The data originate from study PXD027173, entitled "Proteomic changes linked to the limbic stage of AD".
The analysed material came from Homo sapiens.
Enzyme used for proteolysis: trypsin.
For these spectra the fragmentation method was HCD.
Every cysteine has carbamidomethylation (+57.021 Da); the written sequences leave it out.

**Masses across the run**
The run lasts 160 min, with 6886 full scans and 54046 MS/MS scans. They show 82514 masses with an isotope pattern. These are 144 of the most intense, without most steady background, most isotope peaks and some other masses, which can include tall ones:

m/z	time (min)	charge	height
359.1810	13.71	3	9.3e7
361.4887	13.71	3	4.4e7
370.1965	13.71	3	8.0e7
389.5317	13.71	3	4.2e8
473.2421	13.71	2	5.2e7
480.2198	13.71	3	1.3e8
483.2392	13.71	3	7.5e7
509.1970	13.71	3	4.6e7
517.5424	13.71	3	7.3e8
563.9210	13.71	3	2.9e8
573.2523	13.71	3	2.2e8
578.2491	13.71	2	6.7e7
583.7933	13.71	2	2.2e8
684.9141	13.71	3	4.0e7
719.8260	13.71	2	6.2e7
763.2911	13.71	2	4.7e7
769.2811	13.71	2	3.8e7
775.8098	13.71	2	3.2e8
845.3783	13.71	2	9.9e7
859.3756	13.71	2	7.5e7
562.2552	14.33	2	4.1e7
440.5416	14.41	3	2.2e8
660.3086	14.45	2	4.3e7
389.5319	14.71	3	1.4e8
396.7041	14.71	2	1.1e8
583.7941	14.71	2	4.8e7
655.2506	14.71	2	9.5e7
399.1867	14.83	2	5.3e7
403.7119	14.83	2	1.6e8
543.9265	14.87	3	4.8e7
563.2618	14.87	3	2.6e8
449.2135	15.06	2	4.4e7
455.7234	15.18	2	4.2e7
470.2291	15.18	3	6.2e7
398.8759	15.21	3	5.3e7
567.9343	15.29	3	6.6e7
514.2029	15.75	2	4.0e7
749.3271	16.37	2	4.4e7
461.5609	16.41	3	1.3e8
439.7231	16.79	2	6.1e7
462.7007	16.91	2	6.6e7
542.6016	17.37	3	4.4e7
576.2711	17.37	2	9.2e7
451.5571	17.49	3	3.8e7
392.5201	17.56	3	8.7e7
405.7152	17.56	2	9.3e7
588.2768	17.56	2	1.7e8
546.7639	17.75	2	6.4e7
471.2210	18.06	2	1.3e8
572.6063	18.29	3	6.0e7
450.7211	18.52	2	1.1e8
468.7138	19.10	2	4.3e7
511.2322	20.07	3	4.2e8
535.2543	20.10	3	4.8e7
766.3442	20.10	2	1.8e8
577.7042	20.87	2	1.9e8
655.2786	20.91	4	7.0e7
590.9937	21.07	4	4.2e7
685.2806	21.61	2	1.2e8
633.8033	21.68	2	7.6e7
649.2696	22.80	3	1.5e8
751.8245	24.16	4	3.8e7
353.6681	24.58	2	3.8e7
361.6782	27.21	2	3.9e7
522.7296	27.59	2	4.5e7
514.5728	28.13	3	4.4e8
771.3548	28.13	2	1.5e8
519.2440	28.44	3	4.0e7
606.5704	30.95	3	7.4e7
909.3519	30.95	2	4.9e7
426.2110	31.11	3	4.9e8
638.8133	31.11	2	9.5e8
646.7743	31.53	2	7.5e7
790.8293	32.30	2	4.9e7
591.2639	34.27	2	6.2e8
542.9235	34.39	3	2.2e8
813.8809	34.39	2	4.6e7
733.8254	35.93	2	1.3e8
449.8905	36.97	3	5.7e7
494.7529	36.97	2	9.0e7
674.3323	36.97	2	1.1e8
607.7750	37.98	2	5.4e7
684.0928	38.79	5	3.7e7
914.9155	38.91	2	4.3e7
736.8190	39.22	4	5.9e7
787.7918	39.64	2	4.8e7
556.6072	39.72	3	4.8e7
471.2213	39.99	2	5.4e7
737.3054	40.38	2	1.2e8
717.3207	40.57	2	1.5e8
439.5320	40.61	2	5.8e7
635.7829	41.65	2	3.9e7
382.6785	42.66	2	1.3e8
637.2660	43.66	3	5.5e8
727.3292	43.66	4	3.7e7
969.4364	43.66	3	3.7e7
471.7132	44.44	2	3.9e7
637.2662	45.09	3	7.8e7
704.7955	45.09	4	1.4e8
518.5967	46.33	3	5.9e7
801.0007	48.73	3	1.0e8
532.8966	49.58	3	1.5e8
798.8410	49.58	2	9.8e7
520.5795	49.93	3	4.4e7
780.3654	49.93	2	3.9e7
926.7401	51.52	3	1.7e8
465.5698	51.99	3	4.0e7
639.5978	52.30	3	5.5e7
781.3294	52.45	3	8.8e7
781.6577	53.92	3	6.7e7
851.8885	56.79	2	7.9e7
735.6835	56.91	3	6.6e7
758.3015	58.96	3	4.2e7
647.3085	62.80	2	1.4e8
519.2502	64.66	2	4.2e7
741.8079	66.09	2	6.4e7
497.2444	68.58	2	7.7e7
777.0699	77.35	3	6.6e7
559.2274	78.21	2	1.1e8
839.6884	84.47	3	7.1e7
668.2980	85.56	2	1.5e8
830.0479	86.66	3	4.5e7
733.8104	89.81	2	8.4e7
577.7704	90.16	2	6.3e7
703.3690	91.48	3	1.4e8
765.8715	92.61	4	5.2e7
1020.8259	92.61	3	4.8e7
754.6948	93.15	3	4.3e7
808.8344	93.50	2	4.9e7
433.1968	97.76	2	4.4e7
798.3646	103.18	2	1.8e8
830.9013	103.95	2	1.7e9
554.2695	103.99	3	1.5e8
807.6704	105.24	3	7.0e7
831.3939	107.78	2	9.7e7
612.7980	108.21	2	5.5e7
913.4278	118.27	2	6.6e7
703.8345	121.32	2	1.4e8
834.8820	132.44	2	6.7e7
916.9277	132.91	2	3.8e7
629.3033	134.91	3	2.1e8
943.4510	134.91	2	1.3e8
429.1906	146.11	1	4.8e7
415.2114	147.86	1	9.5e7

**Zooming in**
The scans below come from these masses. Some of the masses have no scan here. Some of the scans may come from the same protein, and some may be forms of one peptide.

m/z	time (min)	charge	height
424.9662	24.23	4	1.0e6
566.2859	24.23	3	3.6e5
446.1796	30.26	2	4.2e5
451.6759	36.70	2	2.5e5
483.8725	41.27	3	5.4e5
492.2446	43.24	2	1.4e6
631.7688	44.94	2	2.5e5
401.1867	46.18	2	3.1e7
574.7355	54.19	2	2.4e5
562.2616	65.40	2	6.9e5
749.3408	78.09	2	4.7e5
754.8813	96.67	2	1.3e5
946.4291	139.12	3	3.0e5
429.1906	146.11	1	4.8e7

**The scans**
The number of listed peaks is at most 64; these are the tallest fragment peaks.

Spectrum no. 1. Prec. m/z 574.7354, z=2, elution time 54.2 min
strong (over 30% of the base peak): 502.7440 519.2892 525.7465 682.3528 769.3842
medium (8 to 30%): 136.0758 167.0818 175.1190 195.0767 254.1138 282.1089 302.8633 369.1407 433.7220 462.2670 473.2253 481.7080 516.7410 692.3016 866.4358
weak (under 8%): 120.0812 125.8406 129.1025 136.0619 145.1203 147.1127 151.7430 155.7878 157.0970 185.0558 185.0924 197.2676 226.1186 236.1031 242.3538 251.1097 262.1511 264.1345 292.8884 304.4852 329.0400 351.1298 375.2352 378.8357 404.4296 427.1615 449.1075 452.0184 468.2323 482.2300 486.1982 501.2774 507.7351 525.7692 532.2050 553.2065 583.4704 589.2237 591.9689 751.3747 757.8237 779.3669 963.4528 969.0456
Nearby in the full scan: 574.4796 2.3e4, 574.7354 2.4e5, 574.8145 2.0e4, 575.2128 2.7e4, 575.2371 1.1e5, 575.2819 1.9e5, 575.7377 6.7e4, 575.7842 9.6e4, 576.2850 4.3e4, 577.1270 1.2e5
Call: DS[Phospho]PSYGSLSR
Estimated probability: 0.99
Source protein: Splicing regulator ARVCF (ARVCF, O00192)
Fragment assignments: imm Y 136.08; int PS-CO 157.10; int PS-H2O 167.08; y1 175.12; b2-H3PO4 185.06; int PS 185.09; y2 262.15; b3-H3PO4 282.11; b4-H3PO4 369.14; y3 375.24; y8(2+) 433.72; b4-H2O 449.11; y4 462.27; y9-H3PO4(2+) 468.23; y5-H2O 501.28; y5 519.29; parent-H3PO4(2+) 525.75; b5-H3PO4 532.21; b6-H3PO4 589.22; y6 682.35; y7-H2O 751.37; y7 769.38; y8 866.44

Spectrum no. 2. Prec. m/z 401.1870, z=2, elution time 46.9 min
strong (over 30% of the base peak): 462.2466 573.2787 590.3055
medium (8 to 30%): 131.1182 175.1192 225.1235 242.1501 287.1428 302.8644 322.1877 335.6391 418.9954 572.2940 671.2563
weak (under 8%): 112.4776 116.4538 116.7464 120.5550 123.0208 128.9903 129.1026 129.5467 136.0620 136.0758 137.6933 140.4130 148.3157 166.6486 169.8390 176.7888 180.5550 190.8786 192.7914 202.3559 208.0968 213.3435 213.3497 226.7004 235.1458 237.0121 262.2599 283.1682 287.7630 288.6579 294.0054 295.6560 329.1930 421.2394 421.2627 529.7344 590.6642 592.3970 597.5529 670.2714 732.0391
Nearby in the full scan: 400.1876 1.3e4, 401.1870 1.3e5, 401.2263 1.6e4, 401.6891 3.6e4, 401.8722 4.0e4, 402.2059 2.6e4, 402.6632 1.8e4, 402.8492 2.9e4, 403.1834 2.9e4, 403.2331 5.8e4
Call: unidentified

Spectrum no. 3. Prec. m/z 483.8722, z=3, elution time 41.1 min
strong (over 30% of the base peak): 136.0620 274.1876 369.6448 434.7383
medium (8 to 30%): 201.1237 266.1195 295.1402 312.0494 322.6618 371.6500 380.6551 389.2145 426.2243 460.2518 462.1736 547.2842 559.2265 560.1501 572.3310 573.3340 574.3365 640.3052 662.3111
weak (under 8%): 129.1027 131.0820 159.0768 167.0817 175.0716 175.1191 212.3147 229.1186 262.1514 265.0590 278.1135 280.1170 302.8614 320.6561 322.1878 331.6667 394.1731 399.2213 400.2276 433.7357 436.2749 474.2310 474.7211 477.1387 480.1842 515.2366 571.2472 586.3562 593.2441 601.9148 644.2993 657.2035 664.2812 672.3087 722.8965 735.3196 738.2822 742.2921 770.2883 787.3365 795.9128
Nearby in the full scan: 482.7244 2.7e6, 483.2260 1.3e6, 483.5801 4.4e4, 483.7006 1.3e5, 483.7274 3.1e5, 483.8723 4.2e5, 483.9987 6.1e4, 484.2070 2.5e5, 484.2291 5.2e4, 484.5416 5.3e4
Call: EGSHS[Phospho]PLDSADVR
Estimated probability: 0.55
Close rivals: EGS[Phospho]HSPLDSADVR (0.40)
The site of the modification is ambiguous.
Source protein: G-protein-signaling modulator 1 (GPSM1, Q86YR5)
Fragment assignments for the leading candidate: a2 159.08; y1 175.12; y2 274.19; y3 389.21; y4 460.25; b5-H3PO4 480.18; y5 547.28; b5-H2O 560.15; y6-H2O 644.30; b6-H2O 657.20; y6 662.31; b7-H2O 770.29

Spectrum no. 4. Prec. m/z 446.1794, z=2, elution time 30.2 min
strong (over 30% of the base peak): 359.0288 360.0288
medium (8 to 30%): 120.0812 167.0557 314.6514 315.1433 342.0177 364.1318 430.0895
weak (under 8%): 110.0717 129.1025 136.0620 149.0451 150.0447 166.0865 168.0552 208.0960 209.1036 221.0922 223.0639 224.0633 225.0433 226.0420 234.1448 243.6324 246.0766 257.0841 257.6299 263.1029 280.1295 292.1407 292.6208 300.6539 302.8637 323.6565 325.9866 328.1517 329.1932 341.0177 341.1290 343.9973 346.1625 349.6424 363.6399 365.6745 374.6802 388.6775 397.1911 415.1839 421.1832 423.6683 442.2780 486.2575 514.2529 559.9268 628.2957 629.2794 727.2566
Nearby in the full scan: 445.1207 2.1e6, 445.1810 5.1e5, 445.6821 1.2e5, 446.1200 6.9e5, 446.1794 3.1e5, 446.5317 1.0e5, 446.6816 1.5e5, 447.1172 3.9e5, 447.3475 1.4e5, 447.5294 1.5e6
Call: HAHS[Phospho]VNF
Estimated probability: 0.99
Source protein: PDZ and LIM domain protein 5 (PDLIM5, Q96HC4)
Fragment assignments: imm H 110.07; imm F 120.08; y1 166.09; b4-H3PO4(2+) 208.10; b2 209.10; b4(2+) 257.08; b5-H3PO4(2+) 257.63; y2-NH3 263.10; y2 280.13; b6-H3PO4(2+) 314.65; b3-H2O 328.15; b3 346.16; b6(2+) 363.64; parent-H3PO4(2+) 397.19; b4-H3PO4 415.18; b5-H3PO4 514.25; b6-H3PO4 628.30

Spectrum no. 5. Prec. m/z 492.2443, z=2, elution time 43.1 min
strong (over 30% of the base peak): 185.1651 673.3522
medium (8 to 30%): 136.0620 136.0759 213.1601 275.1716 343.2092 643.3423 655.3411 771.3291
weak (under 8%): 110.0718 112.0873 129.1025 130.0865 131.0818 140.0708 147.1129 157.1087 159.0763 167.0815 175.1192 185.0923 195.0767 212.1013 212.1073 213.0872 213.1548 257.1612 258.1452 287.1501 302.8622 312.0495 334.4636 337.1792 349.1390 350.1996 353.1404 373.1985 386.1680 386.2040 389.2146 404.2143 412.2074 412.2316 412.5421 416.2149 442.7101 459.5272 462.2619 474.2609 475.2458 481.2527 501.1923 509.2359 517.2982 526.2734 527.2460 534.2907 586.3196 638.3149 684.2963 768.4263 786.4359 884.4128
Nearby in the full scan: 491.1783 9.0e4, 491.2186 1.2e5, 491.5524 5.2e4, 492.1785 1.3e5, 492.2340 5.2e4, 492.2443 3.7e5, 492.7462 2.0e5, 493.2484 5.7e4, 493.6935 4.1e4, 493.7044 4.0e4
Call: VISS[Phospho]IEQK
Estimated probability: 0.95
Source protein: 14-3-3 protein beta/alpha (YWHAB, P31946) (or a close relative)
Fragment assignments: y1-H2O 129.10; y1-NH3 130.09; y1 147.11; a2 185.17; b2 213.16; y2-H2O 257.16; y2-NH3 258.15; y2 275.17; y6-H3PO4(2+) 337.18; y6(2+) 386.17; y3-H2O 386.20; y3 404.21; y7(2+) 442.71; y4 517.30; y5-H3PO4 586.32; y6-H3PO4 673.35; y5 684.30; y6 771.33; y7-H3PO4 786.44; y7 884.41

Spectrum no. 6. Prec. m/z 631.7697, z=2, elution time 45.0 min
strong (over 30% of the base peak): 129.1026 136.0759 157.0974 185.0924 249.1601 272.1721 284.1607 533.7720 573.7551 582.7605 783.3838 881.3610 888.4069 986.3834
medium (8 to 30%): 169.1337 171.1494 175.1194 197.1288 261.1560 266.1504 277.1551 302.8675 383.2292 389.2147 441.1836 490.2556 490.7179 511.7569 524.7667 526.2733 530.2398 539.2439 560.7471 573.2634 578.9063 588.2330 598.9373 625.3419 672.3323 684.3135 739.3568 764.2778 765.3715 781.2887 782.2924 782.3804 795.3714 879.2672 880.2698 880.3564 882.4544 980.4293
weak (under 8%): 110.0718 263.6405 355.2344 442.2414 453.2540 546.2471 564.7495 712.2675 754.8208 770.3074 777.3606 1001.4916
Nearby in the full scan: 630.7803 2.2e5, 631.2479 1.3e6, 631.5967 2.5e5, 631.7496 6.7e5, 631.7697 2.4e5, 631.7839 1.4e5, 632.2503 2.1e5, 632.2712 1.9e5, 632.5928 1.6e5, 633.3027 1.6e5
Call: YLSEVAS[Phospho]GDNK
Estimated probability: 0.99
Source protein: 14-3-3 protein beta/alpha (YWHAB, P31946)
Fragment assignments: y1-H2O 129.10; imm Y 136.08; a2 249.16; y2 261.16; b2 277.16; y6-H3PO4 573.26; y7-H3PO4 672.33; y7 770.31; y9-H3PO4 888.41; y9 986.38; y10-H3PO4 1001.49

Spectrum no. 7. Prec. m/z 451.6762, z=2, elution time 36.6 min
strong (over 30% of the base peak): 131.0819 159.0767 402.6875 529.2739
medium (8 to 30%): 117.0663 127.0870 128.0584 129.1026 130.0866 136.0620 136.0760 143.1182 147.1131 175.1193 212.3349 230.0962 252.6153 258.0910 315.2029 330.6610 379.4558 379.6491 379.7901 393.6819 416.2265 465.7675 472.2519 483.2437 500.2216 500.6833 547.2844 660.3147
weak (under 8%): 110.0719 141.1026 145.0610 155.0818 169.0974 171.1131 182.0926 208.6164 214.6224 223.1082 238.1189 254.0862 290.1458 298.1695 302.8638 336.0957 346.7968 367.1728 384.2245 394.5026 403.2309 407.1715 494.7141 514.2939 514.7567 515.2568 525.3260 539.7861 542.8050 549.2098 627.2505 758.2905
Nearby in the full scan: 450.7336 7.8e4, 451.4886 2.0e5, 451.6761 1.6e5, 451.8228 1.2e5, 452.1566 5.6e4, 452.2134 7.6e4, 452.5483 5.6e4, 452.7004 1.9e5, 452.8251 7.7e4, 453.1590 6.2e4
Call: GSMGS[Phospho]LDR
Estimated probability: 0.99
Source protein: Splicing regulator ARVCF (ARVCF, O00192)
Fragment assignments: a2 117.07; b2 145.06; y1 175.12; b3-H2O 258.09; y2 290.15; y6-H3PO4(2+) 330.66; y6(2+) 379.65; parent-H3PO4(2+) 402.69; y3 403.23; y4-H3PO4 472.25; y5-H3PO4 529.27; y5 627.25; y6-H3PO4 660.31; y6 758.29

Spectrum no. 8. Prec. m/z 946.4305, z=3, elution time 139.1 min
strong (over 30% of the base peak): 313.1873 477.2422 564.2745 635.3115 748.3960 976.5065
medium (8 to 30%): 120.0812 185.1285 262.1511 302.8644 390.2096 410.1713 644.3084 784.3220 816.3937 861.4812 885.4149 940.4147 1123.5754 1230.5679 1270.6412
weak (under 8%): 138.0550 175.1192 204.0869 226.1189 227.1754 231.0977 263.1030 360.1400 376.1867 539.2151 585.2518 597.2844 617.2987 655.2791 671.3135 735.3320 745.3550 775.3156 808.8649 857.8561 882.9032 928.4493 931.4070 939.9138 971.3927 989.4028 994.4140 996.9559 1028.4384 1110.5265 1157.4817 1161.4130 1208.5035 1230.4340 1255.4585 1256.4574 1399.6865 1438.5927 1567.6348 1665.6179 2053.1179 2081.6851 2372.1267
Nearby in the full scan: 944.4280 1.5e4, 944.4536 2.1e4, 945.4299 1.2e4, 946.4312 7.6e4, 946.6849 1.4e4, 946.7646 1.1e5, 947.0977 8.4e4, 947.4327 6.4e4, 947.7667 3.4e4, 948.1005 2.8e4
Call: IAQPSM[Oxidation]TAS[Phospho]PQTEEFFDLIASSQSR
Estimated probability: 0.99
Source protein: G-protein-signaling modulator 1 (GPSM1, Q86YR5)
Fragment assignments: imm F 120.08; y1 175.12; b2 185.13; int QP 226.12; int LI 227.18; int TE 231.10; y2 262.15; int FD 263.10; b3 313.19; int TEE 360.14; int FDL 376.19; y3 390.21; int FFD 410.17; y4 477.24; int EFFD 539.22; y5 564.27; int PQTEE 585.25; y6-H2O 617.30; y6 635.31; b6 644.31; b7 745.36; y7 748.40; b8 816.39; y8 861.48; b9-H3PO4 885.41; y9 976.51; b11-H3PO4 1110.53; y10 1123.58; b11 1208.50; y11 1270.64; y12 1399.69; b13 1438.59; b14 1567.63

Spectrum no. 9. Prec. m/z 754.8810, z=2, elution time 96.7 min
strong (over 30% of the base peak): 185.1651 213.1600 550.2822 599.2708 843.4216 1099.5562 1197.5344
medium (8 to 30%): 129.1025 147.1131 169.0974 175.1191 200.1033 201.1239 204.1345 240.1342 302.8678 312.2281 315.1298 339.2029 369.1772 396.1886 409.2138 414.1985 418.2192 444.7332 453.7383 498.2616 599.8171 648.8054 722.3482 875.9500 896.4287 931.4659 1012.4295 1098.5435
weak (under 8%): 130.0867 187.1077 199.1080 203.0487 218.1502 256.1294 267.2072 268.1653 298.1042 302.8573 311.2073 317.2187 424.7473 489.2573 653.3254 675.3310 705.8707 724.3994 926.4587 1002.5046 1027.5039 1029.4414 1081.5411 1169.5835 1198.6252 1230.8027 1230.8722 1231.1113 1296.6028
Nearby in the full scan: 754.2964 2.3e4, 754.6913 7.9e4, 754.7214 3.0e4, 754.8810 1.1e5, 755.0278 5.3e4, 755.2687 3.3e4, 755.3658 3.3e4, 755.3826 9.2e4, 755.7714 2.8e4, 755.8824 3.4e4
Call: LVVPAS[Phospho]QCGSLIGK
Estimated probability: 0.50
Close rivals: LVVPASQCGS[Phospho]LIGK (0.45)
The site of the modification is ambiguous.
Source protein: Poly(rC)-binding protein 2 (PCBP2, Q15366) (or a close relative)
Fragment assignments for the leading candidate: y1-H2O 129.10; y1-NH3 130.09; y1 147.11; int PA 169.10; a2 185.17; y2-NH3 187.11; int SL 201.12; y2 204.13; b2 213.16; int VPA 268.17; b3 312.23; y3 317.22; y11-H3PO4(2+) 550.28; y11(2+) 599.27; y12-H3PO4(2+) 599.82; y12(2+) 648.81; y9-H3PO4 931.47; y10-H3PO4 1002.50; y9 1029.44; y11-H3PO4 1099.56; y11 1197.53; y12-H3PO4 1198.63; y12 1296.60

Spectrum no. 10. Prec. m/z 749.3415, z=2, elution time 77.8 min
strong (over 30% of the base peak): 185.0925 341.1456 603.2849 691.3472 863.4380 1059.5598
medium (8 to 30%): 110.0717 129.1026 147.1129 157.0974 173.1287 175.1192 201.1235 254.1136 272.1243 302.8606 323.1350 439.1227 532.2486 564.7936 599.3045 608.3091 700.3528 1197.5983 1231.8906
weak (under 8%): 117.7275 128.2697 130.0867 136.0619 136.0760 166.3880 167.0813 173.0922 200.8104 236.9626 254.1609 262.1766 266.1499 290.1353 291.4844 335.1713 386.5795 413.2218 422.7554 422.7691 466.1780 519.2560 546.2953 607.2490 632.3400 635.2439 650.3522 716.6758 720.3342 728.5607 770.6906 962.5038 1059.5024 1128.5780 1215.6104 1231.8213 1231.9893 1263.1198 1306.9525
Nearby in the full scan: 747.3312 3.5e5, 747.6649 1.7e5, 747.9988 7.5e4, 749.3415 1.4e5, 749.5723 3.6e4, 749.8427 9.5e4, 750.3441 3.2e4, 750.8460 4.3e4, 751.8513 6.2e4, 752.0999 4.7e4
Call: PSSS[Phospho]PVIFAGGQDR
Estimated probability: 0.99
Source protein: Poly(rC)-binding protein 2 (PCBP2, Q15366)
Fragment assignments: a2 157.10; b2-H2O 167.08; y1 175.12; b2 185.09; b3-H2O 254.11; b3 272.12; b4-H3PO4 341.15; b4 439.12; y5 532.25; y11-H3PO4(2+) 564.79; y6 603.28; a6 607.25; y12-H3PO4(2+) 608.31; b6 635.24; b7-H3PO4 650.35; parent-H3PO4(2+) 700.35; y8 863.44; y9 962.50; y10 1059.56; y11-H3PO4 1128.58; y12-H3PO4 1215.61

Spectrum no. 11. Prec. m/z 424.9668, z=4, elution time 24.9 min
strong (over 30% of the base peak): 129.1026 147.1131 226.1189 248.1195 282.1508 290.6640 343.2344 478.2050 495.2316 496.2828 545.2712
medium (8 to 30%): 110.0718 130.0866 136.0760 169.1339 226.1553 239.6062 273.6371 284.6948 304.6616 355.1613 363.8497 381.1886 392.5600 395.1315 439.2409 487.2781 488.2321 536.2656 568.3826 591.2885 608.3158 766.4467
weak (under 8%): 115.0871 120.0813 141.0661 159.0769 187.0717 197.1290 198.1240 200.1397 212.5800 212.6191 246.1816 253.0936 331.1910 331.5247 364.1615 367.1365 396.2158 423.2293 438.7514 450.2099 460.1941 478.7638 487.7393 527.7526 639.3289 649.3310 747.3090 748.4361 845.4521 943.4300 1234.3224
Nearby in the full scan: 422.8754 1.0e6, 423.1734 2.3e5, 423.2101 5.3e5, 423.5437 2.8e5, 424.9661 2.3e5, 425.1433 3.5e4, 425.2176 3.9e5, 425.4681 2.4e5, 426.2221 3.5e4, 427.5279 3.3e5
Call: KDHNIPQES[Phospho]PKPVK
Estimated probability: 0.99
Source protein: Isoform 2 of Myosin-10 (MYH10, P35580-2) (or a close relative)
Fragment assignments: imm H 110.07; y1-H2O 129.10; y1-NH3 130.09; y1 147.11; int PV-CO 169.13; int PV 197.13; b2-H2O 226.12; int PK 226.16; b4-NH3(2+) 239.61; y2 246.18; b4(2+) 248.12; int DH 253.09; y5(2+) 284.69; b5(2+) 304.66; y3 343.23; int PQE 355.16; y9(3+) 363.85; b3-NH3 364.16; int DHN 367.14; b3 381.19; b4-NH3 478.21; y8-H2O(2+) 487.74; y8-NH3(2+) 488.23; b4 495.23; y9-H3PO4(2+) 496.28; y9-H2O(2+) 536.27; y9(2+) 545.27; y5 568.38; b5-NH3 591.29; b5 608.32; int PQES[Phospho]PK 747.31; y7-H3PO4 766.45

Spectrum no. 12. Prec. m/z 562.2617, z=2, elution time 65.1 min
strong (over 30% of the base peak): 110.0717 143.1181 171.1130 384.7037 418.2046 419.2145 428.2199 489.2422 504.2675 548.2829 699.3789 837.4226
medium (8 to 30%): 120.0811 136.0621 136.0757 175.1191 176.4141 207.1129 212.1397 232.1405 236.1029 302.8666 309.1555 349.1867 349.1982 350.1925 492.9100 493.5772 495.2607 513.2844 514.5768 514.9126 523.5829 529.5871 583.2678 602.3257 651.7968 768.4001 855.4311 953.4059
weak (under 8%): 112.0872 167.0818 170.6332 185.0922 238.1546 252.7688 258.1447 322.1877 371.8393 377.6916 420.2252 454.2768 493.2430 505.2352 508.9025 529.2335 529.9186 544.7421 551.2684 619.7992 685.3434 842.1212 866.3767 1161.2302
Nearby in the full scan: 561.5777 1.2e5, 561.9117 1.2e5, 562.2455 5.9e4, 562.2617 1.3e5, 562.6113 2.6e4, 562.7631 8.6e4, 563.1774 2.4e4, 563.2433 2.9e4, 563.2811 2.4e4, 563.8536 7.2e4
Call: GLSS[Phospho]PLAGEGR
Estimated probability: 0.99
Source protein: Solute carrier family 45 member 4 (SLC45A4, Q5BKX6)
Fragment assignments: imm R-NH3 112.09; a2 143.12; b2 171.11; y1 175.12; y2 232.14; b3 258.14; y7(2+) 350.19; y8-H3PO4(2+) 384.70; y4 418.20; y9-H3PO4(2+) 428.22; y5 489.24; y6 602.33; y7 699.38; y8-H3PO4 768.40; y9-H3PO4 855.43; y8 866.38; y9 953.41

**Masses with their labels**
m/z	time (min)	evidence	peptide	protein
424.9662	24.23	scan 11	KDHNIPQES[Phospho]PKPVK	MYH10 (or a close relative)
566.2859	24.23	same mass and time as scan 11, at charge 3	KDHNIPQES[Phospho]PKPVK	MYH10 (or a close relative)
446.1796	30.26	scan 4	HAHS[Phospho]VNF	PDLIM5
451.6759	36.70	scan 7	GSMGS[Phospho]LDR	ARVCF
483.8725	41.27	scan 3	EGSHS[Phospho]PLDSADVR (site uncertain)	GPSM1
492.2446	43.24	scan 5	VISS[Phospho]IEQK	YWHAB (or a close relative)
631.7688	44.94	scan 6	YLSEVAS[Phospho]GDNK	YWHAB
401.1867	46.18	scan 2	unknown	-
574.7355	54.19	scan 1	DS[Phospho]PSYGSLSR	ARVCF
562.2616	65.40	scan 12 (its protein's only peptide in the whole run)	GLSS[Phospho]PLAGEGR	SLC45A4 (rests on one peptide)
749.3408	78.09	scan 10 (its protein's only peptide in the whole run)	PSSS[Phospho]PVIFAGGQDR	PCBP2 (rests on one peptide)
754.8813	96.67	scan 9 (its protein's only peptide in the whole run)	LVVPAS[Phospho]QCGSLIGK (site uncertain)	PCBP2 (or a close relative) (rests on one peptide)
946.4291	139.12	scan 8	IAQPSM[Oxidation]TAS[Phospho]PQTEEFFDLIASSQSR	GPSM1
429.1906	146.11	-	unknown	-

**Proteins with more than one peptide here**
- Scans 1 and 7: 2 peptides of Splicing regulator ARVCF (ARVCF, O00192). These scans cover residues 197-206 and 331-338 of its 962 residues.
- Scans 3 and 8: 2 peptides of G-protein-signaling modulator 1 (GPSM1, Q86YR5). These scans cover residues 467-479 and 537-561 of its 675 residues.
- Scans 5 and 6: 2 peptides of 14-3-3 protein beta/alpha (YWHAB, P31946). These scans cover residues 63-70 and 130-140 of its 246 residues. 1 of the peptides could also come from a close relative.
- Scans 9 and 10: 2 peptides of Poly(rC)-binding protein 2 (PCBP2, Q15366). These scans cover residues 102-115 and 186-199 of its 365 residues. 1 of the peptides could also come from a close relative.